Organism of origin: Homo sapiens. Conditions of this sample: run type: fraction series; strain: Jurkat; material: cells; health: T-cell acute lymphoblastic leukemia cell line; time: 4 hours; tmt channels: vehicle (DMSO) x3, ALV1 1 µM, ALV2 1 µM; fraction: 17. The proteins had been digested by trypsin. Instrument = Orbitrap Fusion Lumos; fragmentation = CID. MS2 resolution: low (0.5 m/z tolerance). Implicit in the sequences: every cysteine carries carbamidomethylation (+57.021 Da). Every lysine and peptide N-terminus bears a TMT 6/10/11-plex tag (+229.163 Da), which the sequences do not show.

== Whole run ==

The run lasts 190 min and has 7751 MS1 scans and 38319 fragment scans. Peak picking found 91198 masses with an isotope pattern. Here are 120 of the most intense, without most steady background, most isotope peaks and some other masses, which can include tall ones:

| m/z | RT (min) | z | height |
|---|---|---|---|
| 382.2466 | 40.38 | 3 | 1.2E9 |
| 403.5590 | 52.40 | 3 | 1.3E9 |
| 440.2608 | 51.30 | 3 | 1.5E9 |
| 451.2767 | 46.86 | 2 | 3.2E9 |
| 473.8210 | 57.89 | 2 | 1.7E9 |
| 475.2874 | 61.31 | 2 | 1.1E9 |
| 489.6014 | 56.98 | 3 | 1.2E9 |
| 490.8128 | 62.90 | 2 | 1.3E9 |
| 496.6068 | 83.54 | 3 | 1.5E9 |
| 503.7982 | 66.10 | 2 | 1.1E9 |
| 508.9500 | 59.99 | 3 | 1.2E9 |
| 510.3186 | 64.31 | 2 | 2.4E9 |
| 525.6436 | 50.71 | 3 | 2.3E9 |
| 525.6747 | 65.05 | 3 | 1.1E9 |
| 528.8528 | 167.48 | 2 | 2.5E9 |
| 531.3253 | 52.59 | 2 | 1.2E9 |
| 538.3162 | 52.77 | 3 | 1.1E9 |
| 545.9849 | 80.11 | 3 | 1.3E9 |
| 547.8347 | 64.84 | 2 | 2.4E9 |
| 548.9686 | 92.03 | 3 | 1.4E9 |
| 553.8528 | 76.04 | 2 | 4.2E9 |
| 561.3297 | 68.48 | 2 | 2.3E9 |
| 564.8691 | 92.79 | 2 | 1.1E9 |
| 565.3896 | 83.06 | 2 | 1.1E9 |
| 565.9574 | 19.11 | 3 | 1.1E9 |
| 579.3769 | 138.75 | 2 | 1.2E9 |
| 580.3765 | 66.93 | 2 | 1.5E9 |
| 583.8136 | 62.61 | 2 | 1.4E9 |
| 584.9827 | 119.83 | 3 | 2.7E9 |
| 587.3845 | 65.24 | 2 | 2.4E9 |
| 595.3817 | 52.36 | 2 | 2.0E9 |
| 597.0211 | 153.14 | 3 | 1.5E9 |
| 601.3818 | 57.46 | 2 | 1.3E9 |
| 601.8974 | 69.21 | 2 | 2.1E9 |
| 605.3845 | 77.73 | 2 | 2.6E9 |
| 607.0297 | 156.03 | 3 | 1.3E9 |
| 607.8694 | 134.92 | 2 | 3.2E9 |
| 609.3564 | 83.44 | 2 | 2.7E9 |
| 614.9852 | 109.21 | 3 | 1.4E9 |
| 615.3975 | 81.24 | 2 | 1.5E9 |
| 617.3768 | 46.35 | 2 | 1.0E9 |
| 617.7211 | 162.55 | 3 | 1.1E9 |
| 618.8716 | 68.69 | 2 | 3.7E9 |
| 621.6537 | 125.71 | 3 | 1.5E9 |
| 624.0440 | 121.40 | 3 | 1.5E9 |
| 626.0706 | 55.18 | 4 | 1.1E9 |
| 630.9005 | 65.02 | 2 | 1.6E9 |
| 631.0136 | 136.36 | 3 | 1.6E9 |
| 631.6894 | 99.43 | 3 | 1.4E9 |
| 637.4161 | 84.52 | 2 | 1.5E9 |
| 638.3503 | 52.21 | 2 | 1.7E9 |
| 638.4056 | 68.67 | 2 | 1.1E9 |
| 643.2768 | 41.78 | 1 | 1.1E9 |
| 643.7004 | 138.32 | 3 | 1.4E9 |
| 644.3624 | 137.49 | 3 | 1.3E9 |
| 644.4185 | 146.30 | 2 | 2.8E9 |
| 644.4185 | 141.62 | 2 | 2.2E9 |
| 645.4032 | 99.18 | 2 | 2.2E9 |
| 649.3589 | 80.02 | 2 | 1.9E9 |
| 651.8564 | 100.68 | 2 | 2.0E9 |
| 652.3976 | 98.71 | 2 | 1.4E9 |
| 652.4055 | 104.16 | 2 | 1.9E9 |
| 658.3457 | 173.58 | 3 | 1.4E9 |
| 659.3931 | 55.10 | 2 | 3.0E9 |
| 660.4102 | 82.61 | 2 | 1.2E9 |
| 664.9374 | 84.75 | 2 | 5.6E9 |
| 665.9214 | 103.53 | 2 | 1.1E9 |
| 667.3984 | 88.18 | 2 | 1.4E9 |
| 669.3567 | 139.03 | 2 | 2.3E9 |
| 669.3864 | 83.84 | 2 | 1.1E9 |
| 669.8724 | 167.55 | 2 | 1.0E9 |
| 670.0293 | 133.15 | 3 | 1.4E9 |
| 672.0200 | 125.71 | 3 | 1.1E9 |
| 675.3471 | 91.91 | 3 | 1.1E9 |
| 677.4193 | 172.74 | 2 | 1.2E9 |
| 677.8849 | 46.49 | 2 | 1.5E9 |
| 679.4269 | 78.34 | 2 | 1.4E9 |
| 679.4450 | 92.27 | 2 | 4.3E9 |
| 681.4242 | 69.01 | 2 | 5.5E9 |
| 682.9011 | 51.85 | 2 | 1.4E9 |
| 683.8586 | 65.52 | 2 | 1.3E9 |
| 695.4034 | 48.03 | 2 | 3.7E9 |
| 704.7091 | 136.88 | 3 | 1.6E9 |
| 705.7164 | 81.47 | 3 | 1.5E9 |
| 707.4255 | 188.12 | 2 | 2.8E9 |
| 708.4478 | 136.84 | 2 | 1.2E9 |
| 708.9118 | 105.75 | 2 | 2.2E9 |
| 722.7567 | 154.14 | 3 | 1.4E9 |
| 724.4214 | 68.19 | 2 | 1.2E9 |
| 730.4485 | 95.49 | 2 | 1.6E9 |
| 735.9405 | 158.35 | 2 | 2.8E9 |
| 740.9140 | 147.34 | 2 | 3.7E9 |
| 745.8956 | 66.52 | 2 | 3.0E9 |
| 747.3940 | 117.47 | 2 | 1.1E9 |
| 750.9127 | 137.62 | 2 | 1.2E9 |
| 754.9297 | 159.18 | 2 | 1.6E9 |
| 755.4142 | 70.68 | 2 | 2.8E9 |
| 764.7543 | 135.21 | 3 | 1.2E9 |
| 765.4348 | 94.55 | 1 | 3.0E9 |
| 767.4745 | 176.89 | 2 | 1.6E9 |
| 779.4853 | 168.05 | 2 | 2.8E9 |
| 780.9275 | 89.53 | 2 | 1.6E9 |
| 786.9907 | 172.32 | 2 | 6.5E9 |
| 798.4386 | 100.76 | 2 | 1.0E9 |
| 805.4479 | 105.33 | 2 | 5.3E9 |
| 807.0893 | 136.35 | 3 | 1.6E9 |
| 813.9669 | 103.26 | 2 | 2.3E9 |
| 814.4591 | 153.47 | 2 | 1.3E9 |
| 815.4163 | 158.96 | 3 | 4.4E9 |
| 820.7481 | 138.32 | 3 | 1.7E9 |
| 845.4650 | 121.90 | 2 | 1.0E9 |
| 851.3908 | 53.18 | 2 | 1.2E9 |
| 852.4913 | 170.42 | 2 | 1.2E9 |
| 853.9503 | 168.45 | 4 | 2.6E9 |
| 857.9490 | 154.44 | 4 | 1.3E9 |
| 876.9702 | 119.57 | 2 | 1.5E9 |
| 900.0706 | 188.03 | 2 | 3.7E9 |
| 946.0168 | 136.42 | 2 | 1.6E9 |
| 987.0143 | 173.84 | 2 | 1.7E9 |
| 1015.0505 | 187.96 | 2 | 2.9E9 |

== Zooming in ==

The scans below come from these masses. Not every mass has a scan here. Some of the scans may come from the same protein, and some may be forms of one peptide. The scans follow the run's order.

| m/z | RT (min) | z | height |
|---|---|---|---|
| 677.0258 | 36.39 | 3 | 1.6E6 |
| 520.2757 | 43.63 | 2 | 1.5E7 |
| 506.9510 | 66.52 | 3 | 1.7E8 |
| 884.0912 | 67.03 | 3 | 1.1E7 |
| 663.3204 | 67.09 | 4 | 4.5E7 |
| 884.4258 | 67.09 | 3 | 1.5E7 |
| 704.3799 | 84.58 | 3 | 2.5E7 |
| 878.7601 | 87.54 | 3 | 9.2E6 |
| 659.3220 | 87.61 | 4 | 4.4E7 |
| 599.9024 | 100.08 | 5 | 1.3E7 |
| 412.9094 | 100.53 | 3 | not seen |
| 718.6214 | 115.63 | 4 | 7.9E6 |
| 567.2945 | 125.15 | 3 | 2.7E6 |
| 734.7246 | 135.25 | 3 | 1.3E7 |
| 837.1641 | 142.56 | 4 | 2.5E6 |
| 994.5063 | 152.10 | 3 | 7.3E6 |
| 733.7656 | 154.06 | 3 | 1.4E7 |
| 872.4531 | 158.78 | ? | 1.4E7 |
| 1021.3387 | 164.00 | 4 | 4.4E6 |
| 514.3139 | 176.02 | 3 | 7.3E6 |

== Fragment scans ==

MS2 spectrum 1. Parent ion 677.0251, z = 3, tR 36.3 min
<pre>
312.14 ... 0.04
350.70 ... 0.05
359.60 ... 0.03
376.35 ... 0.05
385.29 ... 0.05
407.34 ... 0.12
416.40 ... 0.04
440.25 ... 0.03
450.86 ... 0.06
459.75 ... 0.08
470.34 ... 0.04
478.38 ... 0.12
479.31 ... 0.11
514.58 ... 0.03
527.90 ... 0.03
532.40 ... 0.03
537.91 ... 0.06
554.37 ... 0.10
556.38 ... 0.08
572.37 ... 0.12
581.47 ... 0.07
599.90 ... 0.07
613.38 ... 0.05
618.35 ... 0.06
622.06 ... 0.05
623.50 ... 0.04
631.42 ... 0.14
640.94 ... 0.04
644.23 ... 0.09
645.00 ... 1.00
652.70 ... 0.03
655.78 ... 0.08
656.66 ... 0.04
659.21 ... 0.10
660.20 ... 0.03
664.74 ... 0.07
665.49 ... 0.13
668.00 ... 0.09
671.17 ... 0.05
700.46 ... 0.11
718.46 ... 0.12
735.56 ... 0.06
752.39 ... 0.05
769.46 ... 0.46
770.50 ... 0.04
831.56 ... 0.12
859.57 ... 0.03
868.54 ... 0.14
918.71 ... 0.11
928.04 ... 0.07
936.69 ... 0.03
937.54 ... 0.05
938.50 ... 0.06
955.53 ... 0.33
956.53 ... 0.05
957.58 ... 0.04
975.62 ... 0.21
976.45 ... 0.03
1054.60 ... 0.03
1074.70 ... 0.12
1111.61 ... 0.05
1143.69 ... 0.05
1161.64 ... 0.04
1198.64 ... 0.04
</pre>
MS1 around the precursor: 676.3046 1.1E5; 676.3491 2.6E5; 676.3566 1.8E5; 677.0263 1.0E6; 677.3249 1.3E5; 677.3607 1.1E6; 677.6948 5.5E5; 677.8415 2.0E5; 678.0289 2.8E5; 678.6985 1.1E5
Match: NTSVSLSGVSVSQNQHR
Confidence: confident, 99%
Peak annotations:
  385.29 y6^2
  440.25 y3
  478.38 y8^2
  527.90 y9^2
  532.40 b3
  537.91 b9^2
  554.37 y4
  556.38 y10^2
  572.37 b10-H2O^2
  581.47 b10^2
  599.90 y11^2
  613.38 b4-H2O
  631.42 b4
  665.49 b12-H2O^2 or y5-NH3
  718.46 b5
  752.39 y6-NH3
  769.46 y6
  770.50 y6 13C
  831.56 b6
  859.57 b15^2
  868.54 y7
  918.71 b7
  928.04 b16^2
  937.54 y8-H2O
  938.50 y8-NH3
  955.53 y8
  956.53 y8 13C
  975.62 b8
  976.45 b8 13C
  1054.60 y9
  1074.70 b9
  1111.61 y10
  1143.69 b10-H2O
  1161.64 b10
  1198.64 y11

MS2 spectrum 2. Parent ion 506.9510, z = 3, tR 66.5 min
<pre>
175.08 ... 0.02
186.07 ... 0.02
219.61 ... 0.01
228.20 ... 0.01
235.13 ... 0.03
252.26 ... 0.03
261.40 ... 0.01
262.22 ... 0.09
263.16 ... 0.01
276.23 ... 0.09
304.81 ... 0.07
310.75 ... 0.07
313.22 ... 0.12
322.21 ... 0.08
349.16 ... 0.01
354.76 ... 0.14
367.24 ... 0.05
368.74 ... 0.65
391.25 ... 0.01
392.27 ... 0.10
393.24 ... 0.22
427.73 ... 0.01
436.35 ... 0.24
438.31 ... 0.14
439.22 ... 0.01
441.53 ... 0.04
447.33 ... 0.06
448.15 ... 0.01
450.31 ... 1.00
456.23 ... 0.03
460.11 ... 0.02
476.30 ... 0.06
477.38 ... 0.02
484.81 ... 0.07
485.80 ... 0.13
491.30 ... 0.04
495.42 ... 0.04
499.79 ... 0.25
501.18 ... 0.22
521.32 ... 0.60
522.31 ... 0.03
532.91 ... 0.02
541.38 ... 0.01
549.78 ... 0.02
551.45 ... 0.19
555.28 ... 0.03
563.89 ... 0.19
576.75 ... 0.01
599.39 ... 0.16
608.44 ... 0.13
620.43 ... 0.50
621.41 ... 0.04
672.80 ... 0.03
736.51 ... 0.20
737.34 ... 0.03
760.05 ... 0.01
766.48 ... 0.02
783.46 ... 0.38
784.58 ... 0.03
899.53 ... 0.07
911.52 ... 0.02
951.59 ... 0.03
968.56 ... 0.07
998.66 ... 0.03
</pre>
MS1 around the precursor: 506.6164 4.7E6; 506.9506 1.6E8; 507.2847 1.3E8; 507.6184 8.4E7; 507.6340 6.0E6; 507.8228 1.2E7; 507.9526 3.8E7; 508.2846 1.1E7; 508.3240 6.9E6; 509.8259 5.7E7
Match: HALGQYVQAFR
Confidence: confident, 99%
Peak annotations:
  175.08 y1
  276.23 b3^2
  304.81 b4^2
  310.75 y5^2
  322.21 y2
  367.24 b1
  368.74 b5^2
  392.27 y6^2
  393.24 y3
  438.31 b2
  439.22 b2 13C
  450.31 b6^2
  456.23 y7^2
  484.81 y8^2
  499.79 b7^2
  501.18 precursor-H2O^3
  521.32 y4
  522.31 y4 13C
  551.45 b3
  563.89 b8^2
  599.39 b9^2
  608.44 b4
  620.43 y5
  621.41 y5 13C
  736.51 b5
  737.34 b5 13C
  783.46 y6
  784.58 y6 13C
  899.53 b6
  911.52 y7
  968.56 y8
  998.66 b7

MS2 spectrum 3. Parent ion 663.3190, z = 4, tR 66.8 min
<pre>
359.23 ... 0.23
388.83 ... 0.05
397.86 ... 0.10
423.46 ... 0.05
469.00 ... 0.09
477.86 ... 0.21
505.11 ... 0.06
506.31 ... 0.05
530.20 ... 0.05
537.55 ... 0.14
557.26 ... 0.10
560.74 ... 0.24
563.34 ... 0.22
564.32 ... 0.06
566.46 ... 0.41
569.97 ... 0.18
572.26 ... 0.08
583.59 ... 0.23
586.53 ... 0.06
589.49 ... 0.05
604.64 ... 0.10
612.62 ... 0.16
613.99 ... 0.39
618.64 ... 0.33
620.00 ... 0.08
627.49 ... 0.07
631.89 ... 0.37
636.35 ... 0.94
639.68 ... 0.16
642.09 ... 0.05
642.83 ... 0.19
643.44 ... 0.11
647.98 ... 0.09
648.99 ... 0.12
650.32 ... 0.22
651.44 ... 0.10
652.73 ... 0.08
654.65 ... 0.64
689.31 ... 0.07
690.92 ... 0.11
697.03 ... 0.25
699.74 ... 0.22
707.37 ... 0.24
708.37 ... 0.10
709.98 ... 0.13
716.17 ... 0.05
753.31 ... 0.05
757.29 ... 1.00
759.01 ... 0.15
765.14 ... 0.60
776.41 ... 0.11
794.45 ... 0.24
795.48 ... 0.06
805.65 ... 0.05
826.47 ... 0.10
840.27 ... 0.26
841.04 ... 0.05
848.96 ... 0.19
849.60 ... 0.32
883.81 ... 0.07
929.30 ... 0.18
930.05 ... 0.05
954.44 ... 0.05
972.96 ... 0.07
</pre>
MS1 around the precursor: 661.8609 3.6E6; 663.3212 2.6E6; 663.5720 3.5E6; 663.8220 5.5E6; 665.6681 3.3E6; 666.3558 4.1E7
Match: YHEVHYILLDPSCSGSGM(+15.99)PSR
Confidence: confident, 99%
Peak annotations:
  359.23 y3
  397.86 y8^2
  477.86 y9^2
  563.34 y5
  564.32 y5 13C
  566.46 b12^3
  569.97 y11^2
  586.53 b7^2
  627.49 y12^2
  631.89 y17^3
  650.32 y6
  651.44 y6 13C
  689.31 y7-H2O
  699.74 b9^2
  707.37 y7
  708.37 y7 13C
  757.29 b10^2
  765.14 b18^3
  776.41 y8-H2O
  794.45 y8
  795.48 y8 13C
  805.65 b11^2
  848.96 b12^2
  929.30 b13^2
  954.44 y9

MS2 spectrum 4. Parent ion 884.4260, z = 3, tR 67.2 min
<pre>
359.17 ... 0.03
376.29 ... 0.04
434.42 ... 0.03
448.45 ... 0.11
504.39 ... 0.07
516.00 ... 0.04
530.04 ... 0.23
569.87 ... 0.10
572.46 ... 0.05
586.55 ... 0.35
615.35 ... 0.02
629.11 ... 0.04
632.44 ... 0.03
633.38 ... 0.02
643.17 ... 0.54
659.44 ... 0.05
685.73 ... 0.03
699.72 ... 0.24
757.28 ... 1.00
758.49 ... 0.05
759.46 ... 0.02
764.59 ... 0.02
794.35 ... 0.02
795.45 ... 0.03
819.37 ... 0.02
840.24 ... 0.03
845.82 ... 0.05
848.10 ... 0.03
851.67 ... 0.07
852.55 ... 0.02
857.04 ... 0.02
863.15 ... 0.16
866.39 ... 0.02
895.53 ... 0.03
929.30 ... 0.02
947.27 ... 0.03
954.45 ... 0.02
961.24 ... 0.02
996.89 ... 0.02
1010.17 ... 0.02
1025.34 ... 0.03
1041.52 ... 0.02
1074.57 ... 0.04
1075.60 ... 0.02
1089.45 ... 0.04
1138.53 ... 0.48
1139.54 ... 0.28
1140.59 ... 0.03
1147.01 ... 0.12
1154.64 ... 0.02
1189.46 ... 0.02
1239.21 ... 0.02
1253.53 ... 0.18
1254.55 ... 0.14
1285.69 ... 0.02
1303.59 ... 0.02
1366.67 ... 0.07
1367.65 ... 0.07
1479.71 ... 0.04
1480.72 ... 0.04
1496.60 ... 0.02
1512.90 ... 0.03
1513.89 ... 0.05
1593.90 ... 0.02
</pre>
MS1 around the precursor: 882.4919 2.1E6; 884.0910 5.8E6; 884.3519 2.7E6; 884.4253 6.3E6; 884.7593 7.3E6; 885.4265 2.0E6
Match: YHEVHYILLDPSCSGSGM(+15.99)PSR picked at isotope +1
Confidence: confident, 99%
Peak annotations:
  359.17 y3
  448.45 b5^2
  530.04 b6^2
  569.87 y11^2
  586.55 b7^2
  632.44 y6-H2O
  643.17 b8^2
  659.44 b3
  699.72 b9^2
  757.28 b10^2
  758.49 b4
  759.46 b4 13C
  794.35 y8
  895.53 b5
  947.27 y17^2
  954.45 y9
  1041.52 y10
  1138.53 y11
  1139.54 y11 13C
  1147.01 b18^2
  1253.53 y12
  1254.55 y12 13C
  1366.67 y13
  1367.65 y13 13C
  1479.71 y14
  1480.72 y14 13C
  1512.90 b10

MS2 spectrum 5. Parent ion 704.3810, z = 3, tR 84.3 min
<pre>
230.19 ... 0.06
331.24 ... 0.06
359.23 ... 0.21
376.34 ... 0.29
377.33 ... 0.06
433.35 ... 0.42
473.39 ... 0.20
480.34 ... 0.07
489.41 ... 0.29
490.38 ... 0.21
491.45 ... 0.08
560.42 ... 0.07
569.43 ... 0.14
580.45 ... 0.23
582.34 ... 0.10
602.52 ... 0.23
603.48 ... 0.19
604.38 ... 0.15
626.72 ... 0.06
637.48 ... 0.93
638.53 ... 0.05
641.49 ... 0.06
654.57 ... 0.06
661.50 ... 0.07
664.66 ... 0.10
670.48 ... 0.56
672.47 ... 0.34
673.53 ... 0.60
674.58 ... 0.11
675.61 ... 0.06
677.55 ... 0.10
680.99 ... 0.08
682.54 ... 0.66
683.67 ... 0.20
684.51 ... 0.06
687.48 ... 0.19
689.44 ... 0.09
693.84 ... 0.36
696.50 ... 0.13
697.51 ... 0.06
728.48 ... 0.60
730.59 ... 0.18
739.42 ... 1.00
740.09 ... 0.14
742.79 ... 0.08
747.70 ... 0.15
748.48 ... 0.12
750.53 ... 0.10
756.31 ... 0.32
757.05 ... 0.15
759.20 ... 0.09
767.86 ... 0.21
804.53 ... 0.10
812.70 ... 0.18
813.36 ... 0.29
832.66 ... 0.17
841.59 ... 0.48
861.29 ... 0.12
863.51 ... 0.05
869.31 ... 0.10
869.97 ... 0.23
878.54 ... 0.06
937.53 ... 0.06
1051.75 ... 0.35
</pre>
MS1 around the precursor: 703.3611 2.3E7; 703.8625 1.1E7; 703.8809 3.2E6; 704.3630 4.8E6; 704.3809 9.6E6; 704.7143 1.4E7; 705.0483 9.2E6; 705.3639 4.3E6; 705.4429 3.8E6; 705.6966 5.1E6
Match: ISGLDYVDSALLMGRDR picked at isotope +1
Confidence: doubtful, 30%
Peak annotations:
  582.34 b4-H2O
  673.53 b11-H2O^2
  682.54 b11^2
  756.31 y13^2
  804.53 b13^2
  812.70 y14^2
  878.54 b6

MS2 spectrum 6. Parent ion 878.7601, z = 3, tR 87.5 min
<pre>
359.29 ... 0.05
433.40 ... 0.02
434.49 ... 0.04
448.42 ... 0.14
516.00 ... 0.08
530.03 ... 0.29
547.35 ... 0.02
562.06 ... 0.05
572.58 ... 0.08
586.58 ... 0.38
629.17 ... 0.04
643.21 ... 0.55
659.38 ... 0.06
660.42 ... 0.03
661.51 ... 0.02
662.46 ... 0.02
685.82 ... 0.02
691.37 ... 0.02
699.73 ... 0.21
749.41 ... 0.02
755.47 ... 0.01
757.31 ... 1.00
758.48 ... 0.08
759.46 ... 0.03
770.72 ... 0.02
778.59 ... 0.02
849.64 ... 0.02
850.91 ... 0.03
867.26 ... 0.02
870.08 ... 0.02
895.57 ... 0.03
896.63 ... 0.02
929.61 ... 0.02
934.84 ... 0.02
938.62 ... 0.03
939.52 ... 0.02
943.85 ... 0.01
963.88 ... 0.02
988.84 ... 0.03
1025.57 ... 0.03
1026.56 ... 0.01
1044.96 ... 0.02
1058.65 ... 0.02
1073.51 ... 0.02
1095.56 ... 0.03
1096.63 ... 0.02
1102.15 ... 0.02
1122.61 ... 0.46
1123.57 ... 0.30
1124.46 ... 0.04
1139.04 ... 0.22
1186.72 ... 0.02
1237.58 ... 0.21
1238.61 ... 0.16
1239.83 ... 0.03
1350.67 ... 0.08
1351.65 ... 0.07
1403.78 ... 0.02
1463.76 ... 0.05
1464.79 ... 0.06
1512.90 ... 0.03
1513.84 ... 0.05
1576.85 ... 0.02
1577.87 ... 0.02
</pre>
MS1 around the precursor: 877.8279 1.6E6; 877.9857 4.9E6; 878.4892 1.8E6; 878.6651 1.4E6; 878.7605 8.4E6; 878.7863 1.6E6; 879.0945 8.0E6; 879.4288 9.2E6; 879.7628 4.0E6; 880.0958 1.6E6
Relative to scan 3, the neutral mass is about 15.99 Da lighter. The peaks in common include that scan's b7^2, b9^2, b10^2 and y3. Shifted by that mass, divided by the ion's charge: scan 3's y5 to 547.35, y7 to 691.37, y11^2 to 562.06.
Match: YHEVHYILLDPSCSGSGMPSR
Confidence: confident, 99%
Peak annotations:
  359.29 y3
  448.42 b5^2
  530.03 b6^2
  547.35 y5
  562.06 y11^2
  586.58 b7^2
  643.21 b8^2
  659.38 b3
  660.42 b3 13C
  691.37 y7
  699.73 b9^2
  757.31 b10^2
  758.48 b4
  759.46 b4 13C
  895.57 b5
  896.63 b5 13C
  988.84 y18^2
  1025.57 y10
  1026.56 y10 13C
  1058.65 b6
  1122.61 y11
  1123.57 y11 13C
  1237.58 y12
  1238.61 y12 13C
  1350.67 y13
  1351.65 y13 13C
  1463.76 y14
  1512.90 b10
  1576.85 y15
  1577.87 y15 13C

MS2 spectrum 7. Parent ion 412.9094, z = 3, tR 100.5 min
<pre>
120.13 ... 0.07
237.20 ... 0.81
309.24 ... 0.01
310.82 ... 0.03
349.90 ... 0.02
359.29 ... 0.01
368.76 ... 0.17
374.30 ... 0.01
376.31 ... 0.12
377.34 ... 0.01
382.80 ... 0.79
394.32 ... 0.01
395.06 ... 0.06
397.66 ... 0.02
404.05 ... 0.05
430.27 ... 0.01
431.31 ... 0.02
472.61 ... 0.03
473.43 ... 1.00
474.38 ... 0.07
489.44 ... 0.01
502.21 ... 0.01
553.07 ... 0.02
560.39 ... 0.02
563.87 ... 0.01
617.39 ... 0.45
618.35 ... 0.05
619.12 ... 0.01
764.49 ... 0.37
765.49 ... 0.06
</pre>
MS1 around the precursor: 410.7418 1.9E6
Match: SGWGFPK
Confidence: confident, 98%
Peak annotations:
  120.13 Imm-F
  237.20 y2^2
  310.82 y3^2
  374.30 b2
  376.31 y1
  377.34 y1 13C
  382.80 b5^2
  473.43 y2
  474.38 y2 13C
  560.39 b3
  617.39 b4
  618.35 b4 13C
  764.49 b5
  765.49 b5 13C

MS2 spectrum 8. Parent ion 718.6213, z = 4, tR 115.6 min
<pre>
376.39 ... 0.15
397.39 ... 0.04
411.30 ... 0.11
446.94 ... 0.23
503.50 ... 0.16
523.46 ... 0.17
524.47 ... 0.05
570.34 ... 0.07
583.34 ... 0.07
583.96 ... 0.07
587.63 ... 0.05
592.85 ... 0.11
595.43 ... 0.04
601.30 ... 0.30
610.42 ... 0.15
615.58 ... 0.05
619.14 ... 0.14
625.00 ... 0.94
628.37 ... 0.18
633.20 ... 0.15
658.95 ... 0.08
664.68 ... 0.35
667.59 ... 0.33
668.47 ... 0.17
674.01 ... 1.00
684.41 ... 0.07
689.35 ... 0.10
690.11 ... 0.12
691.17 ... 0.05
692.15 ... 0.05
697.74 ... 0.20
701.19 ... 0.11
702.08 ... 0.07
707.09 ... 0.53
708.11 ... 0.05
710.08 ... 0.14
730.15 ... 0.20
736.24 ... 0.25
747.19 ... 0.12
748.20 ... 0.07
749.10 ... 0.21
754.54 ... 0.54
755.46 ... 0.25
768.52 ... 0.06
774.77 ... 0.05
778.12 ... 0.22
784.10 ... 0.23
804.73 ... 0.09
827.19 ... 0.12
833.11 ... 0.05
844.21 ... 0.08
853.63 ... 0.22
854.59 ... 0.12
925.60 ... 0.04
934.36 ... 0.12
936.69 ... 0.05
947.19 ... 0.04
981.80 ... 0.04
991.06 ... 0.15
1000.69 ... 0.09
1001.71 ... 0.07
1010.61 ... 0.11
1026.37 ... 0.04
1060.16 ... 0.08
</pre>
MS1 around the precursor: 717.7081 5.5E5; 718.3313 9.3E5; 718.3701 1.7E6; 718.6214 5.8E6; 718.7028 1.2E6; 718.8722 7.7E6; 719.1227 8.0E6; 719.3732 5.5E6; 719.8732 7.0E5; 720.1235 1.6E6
Match: NPENHALCVLN(+0.98)GHNAFVSGSFK
Confidence: leaning, 80%
Other contenders: NPENHALCVLNGHN(+0.98)AFVSGSFK [doubtful, 10%]
Same sequence; the site is what is uncertain.
Peak annotations for the leading candidate:
  376.39 y1
  411.30 b5^2
  446.94 b6^2
  503.50 b7^2
  523.46 y2
  524.47 y2 13C
  570.34 b3
  583.34 b8^2
  601.30 b14^3
  610.42 y3
  625.00 b15^3
  633.20 b9^2
  667.59 y4
  668.47 y4 13C
  674.01 b16^3
  684.41 b4
  707.09 b17^3
  747.19 b11^2
  754.54 y5
  755.46 y5 13C
  784.10 b20^3
  804.73 y13^2
  844.21 b13^2
  853.63 y6
  854.59 y6 13C
  934.36 y15^2
  936.69 b15^2
  1000.69 y7
  1001.71 y7 13C
  1026.37 y17^2

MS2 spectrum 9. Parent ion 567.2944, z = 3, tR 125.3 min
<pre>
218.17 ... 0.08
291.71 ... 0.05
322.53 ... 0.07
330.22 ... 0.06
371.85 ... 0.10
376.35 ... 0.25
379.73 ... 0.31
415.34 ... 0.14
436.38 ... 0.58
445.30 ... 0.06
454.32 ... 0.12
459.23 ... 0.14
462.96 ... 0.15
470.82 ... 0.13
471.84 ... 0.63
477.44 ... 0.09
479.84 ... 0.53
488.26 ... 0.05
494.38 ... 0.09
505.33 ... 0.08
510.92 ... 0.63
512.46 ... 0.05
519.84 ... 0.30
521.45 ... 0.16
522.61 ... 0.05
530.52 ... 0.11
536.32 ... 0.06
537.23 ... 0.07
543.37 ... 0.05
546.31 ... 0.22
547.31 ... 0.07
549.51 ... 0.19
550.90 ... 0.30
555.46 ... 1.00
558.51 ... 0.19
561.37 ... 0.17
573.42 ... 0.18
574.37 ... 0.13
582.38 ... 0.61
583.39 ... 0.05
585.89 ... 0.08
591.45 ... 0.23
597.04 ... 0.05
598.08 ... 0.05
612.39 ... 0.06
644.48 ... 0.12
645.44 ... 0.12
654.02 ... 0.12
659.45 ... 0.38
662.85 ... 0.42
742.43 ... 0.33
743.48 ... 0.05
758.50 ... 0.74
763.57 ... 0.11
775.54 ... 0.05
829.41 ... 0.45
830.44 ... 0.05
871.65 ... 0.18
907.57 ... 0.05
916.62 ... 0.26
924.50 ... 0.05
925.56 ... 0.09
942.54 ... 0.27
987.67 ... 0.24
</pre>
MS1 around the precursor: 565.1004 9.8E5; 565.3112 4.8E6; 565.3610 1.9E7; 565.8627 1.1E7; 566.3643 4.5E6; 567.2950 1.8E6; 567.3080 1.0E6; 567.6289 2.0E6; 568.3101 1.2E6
Match: SNDLVLSCPYFR
Confidence: confident, 99%
Peak annotations:
  291.71 y4^2
  371.85 y5^2
  415.34 y6^2
  436.38 b6^2
  462.96 y7-H2O^2
  470.82 b7-H2O^2
  471.84 y7^2
  479.84 b7^2
  512.46 y8-H2O^2
  521.45 y8^2
  546.31 b3
  547.31 b3 13C
  550.90 b8-H2O^2
  561.37 precursor-H2O^3
  582.38 y4
  583.39 y4 13C
  659.45 b4
  742.43 y5
  743.48 y5 13C
  758.50 b5
  763.57 b11^2
  829.41 y6
  830.44 y6 13C
  871.65 b6
  924.50 y7-H2O
  942.54 y7

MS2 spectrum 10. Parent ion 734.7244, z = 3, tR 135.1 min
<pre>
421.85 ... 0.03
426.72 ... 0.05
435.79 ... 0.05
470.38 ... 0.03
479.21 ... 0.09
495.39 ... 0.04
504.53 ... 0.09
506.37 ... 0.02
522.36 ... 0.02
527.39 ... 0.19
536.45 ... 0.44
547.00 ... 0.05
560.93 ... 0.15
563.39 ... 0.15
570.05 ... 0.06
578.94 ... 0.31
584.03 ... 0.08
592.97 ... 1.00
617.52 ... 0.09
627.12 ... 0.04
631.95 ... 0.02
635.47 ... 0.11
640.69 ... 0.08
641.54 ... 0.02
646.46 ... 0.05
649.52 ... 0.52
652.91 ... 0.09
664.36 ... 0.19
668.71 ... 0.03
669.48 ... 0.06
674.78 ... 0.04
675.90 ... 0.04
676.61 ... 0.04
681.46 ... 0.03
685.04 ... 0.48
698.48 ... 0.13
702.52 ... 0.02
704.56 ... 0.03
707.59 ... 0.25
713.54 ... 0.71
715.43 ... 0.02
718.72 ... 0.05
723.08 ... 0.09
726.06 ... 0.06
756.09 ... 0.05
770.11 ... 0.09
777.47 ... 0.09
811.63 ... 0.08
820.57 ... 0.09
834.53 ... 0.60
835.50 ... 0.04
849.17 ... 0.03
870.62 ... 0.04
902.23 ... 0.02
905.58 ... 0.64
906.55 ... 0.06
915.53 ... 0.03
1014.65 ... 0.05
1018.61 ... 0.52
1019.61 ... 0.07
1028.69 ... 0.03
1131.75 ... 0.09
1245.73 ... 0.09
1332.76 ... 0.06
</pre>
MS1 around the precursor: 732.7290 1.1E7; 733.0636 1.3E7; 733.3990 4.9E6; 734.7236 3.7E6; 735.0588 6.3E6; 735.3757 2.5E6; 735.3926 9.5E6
Match: GVM(+15.99)ISHSNIIAGITGMAER
Confidence: confident, 99%
Peak annotations:
  435.79 b6^2
  479.21 b7^2
  506.37 y4
  536.45 b8^2
  563.39 y5
  584.03 b9-H2O^2
  592.97 b9^2
  640.69 b10-H2O^2
  646.46 b4
  649.52 b10^2
  664.36 y6
  685.04 b11^2
  713.54 b12^2
  715.43 b5-H2O
  770.11 b13^2 or y15-H2O^2
  777.47 y7
  811.63 b14-H2O^2
  820.57 b14^2
  834.53 y8
  849.17 b15^2
  870.62 b6
  905.58 y9
  906.55 y9 13C
  1014.65 b18^2
  1018.61 y10
  1019.61 y10 13C
  1131.75 y11
  1245.73 y12
  1332.76 y13

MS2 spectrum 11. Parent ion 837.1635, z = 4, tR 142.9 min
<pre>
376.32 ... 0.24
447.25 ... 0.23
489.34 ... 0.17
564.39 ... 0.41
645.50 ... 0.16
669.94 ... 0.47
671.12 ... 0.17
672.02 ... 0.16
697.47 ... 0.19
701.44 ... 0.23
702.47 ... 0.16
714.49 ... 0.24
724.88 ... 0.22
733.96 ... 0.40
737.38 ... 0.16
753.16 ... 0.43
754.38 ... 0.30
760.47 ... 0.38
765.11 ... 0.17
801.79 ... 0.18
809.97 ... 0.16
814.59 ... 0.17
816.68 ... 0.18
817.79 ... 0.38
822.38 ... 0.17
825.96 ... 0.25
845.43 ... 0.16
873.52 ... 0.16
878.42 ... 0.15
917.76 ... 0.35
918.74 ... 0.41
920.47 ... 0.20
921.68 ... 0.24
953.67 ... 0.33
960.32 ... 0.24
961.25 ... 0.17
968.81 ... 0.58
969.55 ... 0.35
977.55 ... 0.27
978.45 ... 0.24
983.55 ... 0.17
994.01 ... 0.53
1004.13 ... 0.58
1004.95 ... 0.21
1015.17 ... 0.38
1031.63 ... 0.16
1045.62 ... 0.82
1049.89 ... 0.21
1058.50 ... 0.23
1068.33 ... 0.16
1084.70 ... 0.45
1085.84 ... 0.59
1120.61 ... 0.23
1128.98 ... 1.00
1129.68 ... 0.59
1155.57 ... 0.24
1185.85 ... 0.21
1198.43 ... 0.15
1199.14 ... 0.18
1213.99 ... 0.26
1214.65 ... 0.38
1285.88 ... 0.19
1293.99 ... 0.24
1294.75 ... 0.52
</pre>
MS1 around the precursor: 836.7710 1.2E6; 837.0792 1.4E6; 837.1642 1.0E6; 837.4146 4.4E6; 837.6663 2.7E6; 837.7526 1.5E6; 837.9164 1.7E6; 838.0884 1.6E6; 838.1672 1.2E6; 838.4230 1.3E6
Match: SSCPVCGISYSFEHLQANQHLANIVER
Confidence: confident, 99%
Peak annotations:
  376.32 a2
  564.39 b3
  701.44 y6
  753.16 y19^3 or y13^2
  760.47 b5
  814.59 y7
  822.38 y14^2
  920.47 b6
  960.32 y16^2
  977.55 b7 or b15^2
  1015.17 b25^3
  1068.33 b17-H2O^2
  1128.98 y19^2
  1198.43 b19^2
  1213.99 y21^2
  1293.99 y22^2

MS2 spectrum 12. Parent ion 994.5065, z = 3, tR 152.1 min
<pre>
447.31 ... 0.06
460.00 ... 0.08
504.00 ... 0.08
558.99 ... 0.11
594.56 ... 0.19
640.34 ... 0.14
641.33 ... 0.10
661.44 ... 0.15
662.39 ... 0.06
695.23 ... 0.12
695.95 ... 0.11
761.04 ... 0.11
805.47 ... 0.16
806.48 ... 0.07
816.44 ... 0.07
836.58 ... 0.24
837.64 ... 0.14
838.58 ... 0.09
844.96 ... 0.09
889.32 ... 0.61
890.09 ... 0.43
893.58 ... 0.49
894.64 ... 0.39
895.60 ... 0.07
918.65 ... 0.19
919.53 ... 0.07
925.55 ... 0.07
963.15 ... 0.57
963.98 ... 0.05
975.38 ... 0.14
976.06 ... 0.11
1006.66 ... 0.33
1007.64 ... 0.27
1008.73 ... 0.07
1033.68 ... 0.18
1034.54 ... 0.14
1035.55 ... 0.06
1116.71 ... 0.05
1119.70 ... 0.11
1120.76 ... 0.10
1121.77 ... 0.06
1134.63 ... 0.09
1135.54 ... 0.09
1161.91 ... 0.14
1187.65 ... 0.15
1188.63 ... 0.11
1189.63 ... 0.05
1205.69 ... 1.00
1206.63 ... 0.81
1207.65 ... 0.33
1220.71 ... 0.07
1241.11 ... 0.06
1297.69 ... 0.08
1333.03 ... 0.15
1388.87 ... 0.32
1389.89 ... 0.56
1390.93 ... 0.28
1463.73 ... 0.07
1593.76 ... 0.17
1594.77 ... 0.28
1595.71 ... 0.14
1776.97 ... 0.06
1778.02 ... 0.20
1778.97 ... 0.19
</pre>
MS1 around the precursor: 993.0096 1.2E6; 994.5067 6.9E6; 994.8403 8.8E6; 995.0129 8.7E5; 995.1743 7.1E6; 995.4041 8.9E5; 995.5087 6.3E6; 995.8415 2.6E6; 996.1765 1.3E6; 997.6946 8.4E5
Match: GASTDSGIDTAPCMPATILGPVHLAGSR
Confidence: fairly confident, 90%
Peak annotations:
  447.31 y9^2
  460.00 b8^2
  504.00 y10^2
  640.34 y6
  661.44 b5
  662.39 b5 13C
  695.23 y14^2
  805.47 b7
  806.48 b7 13C
  836.58 y8
  837.64 y8 13C
  889.32 y17^2
  893.58 y9
  918.65 b8
  919.53 b8 13C
  975.38 y19^2
  1006.66 y10
  1033.68 b9
  1034.54 b9 13C
  1116.71 b10-H2O
  1119.70 y11
  1134.63 b10
  1187.65 b11-H2O
  1188.63 b11-H2O 13C
  1205.69 b11
  1206.63 b11 13C
  1220.71 y12
  1388.87 y14
  1593.76 b14
  1776.97 y17

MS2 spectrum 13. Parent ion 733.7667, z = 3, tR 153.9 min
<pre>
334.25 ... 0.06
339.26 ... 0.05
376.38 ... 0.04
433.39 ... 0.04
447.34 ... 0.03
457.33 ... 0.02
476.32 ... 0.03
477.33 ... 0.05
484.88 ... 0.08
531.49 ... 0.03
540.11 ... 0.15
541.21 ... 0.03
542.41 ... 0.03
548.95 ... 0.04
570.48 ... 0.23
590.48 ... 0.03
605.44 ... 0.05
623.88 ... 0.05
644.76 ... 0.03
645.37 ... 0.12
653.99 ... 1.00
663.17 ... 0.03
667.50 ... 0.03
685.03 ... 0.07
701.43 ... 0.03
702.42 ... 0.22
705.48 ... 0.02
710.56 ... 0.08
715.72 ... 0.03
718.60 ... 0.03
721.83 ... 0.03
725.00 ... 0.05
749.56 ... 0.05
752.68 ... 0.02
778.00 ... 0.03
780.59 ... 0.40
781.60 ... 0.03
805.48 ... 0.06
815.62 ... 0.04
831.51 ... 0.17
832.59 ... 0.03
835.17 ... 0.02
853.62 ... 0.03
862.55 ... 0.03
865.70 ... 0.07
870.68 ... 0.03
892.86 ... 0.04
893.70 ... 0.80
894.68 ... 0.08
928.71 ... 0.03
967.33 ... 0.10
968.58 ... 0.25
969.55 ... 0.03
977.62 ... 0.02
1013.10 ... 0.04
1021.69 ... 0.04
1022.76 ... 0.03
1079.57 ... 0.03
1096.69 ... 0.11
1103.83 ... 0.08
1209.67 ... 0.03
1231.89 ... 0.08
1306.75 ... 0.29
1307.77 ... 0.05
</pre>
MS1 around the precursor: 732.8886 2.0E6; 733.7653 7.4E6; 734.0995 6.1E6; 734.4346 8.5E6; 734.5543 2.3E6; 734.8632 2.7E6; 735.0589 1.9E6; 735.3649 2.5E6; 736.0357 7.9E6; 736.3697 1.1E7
Match: IGGLPLIPIQHEGNATLAR
Confidence: confident, 99%
Peak annotations:
  457.33 b3
  484.88 y9^2
  531.49 y5
  540.11 y10-H2O^2
  548.95 y10^2
  570.48 b4
  605.44 y11^2
  645.37 y6
  653.99 y12^2
  667.50 b5
  685.03 b11^2
  702.42 y7
  710.56 y13^2
  749.56 b12^2
  778.00 b13^2
  780.59 b6
  781.60 b6 13C
  815.62 y15^2
  831.51 y8
  832.59 y8 13C
  835.17 b14^2
  865.70 a7
  870.68 b15^2
  893.70 b7
  894.68 b7 13C
  968.58 y9
  969.55 y9 13C
  977.62 b17^2
  1079.57 y10-NH3
  1096.69 y10
  1103.83 b9
  1209.67 y11
  1231.89 b10
  1306.75 y12
  1307.77 y12 13C

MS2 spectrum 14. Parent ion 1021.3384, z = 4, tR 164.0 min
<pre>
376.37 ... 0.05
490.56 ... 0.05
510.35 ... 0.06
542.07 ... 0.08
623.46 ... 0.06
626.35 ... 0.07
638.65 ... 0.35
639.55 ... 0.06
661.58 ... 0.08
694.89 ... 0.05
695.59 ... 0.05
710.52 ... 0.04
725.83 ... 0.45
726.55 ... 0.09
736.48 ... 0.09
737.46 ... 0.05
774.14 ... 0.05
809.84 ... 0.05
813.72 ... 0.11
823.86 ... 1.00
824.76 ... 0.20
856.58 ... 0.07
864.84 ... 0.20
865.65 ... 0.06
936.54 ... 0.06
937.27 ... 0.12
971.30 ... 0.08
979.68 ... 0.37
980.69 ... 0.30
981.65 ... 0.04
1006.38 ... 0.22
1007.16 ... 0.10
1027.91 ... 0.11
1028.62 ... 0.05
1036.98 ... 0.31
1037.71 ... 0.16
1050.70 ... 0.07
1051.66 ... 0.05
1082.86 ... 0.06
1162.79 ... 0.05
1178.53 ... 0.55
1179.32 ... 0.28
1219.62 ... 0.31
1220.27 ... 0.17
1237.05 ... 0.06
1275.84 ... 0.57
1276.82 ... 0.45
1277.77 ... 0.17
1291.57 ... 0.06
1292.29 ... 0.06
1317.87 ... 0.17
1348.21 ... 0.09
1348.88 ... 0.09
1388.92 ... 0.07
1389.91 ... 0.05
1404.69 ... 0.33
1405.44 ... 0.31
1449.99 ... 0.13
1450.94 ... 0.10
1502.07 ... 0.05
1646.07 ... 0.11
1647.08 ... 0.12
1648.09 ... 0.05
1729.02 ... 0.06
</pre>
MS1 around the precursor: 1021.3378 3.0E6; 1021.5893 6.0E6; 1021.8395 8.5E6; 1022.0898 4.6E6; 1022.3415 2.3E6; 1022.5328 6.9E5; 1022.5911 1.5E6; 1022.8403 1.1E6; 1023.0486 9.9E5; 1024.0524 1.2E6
Match: VLGKPEPAAQPVPESLPGEPEILPQAPANAHLK
Confidence: confident, 99%
Peak annotations:
  376.37 y1
  490.56 y7^2
  542.07 b6^2
  638.65 y10^2
  661.58 b9^2
  694.89 y11^2
  725.83 b10^2
  774.14 b11^2
  823.86 b12^2
  856.58 b4
  864.84 y14^2
  979.68 y7
  1006.38 y17^2
  1027.91 b16-H2O^2
  1036.98 b16^2
  1050.70 y8
  1051.66 y8 13C
  1082.86 b6
  1162.79 b7-NH3
  1178.53 b19^2
  1219.62 y21^2
  1275.84 y10
  1276.82 y10 13C
  1291.57 b21^2
  1348.21 b22^2
  1388.92 y11
  1389.91 y11 13C
  1404.69 b23^2
  1449.99 b10
  1450.94 b10 13C
  1502.07 y12
  1646.07 b12
  1647.08 b12 13C
  1729.02 b30^2

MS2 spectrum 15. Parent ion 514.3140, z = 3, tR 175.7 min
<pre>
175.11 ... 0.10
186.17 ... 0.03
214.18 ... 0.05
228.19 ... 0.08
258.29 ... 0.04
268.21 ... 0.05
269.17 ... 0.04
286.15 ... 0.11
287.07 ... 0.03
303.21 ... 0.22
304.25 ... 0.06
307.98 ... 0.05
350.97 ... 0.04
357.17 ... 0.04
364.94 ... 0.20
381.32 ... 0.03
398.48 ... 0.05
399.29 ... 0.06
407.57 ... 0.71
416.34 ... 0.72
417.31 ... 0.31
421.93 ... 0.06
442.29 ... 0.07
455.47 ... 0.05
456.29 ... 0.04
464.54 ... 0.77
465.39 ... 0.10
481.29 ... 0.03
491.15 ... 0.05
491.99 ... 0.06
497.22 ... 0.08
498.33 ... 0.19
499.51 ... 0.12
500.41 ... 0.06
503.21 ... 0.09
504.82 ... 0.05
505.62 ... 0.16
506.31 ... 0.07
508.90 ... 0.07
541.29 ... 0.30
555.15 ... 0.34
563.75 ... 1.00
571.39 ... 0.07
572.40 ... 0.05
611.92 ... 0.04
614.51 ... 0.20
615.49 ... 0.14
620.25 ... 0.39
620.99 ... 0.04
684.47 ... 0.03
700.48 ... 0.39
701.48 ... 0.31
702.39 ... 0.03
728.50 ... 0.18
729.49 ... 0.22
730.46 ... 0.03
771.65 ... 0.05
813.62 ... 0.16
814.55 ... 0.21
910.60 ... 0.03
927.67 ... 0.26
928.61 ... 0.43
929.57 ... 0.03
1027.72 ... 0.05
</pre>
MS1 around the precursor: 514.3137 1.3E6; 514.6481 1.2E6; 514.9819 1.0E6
Match: VIEELNVVLQR
Confidence: confident, 99%
Peak annotations:
  175.11 y1
  258.29 y4^2
  286.15 y2-NH3 or b3^2
  303.21 y2
  307.98 y5^2
  364.94 y6^2
  399.29 y3-NH3
  407.57 b5^2
  416.34 y3
  442.29 b2
  464.54 b6^2
  498.33 y4-NH3
  504.82 b7-H2O^2
  563.75 b8^2
  571.39 b3
  614.51 y5
  620.25 b9^2
  700.48 b4
  728.50 y6
  813.62 b5
  910.60 b6-NH3
  927.67 b6

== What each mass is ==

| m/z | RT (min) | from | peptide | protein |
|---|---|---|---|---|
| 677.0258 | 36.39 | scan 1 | NTSVSLSGVSVSQNQHR | YME1L1 |
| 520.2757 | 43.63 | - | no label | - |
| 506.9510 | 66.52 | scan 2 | HALGQYVQAFR | GTF3C3 |
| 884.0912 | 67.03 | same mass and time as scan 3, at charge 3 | YHEVHYILLDPSCSGSGM(+15.99)PSR | NSUN5 |
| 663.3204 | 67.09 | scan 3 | YHEVHYILLDPSCSGSGM(+15.99)PSR | NSUN5 |
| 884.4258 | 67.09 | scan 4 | YHEVHYILLDPSCSGSGM(+15.99)PSR picked at isotope +1 | NSUN5 |
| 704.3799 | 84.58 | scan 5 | ISGLDYVDSALLMGRDR picked at isotope +1 (only a guess) | SIPA1L2, if the peptide is right |
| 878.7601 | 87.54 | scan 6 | YHEVHYILLDPSCSGSGMPSR | NSUN5 |
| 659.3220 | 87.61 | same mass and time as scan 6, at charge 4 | YHEVHYILLDPSCSGSGMPSR | NSUN5 |
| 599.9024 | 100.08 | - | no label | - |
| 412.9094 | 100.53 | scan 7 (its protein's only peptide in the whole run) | SGWGFPK | DCP2 (rests on one peptide) |
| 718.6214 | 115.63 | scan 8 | NPENHALCVLN(+0.98)GHNAFVSGSFK (site uncertain) | GTF3C3 |
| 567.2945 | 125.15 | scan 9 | SNDLVLSCPYFR | SIPA1L2 |
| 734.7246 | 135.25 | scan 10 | GVM(+15.99)ISHSNIIAGITGMAER | ACSL3 |
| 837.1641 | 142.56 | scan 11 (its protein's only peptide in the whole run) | SSCPVCGISYSFEHLQANQHLANIVER | TRIM34 (rests on one peptide) |
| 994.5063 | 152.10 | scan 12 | GASTDSGIDTAPCMPATILGPVHLAGSR | SIPA1L2 |
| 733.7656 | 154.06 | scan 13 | IGGLPLIPIQHEGNATLAR | ARAP2 |
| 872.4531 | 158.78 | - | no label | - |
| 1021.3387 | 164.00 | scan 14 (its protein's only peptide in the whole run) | VLGKPEPAAQPVPESLPGEPEILPQAPANAHLK | AATF (rests on one peptide) |
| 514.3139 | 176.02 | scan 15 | VIEELNVVLQR | ARAP2 |

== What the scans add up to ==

- Scans 2 and 8: 2 peptides of General transcription factor 3C polypeptide 3 (GTF3C3, Q9Y5Q9). These scans cover residues 729-761 of its 886 residues.
- Scans 9 and 12: 2 peptides of Signal-induced proliferation-associated 1-like protein 2 (SIPA1L2, Q9P2F8). These scans cover residues 402-413 and 1260-1287 of its 1722 residues. Scan 5 may belong here too.
- Scans 13 and 15: 2 peptides of Arf-GAP with Rho-GAP domain, ANK repeat and PH domain-containing protein 2 (ARAP2, Q8WZ64). These scans cover residues 1559-1577 and 1679-1689 of its 1704 residues.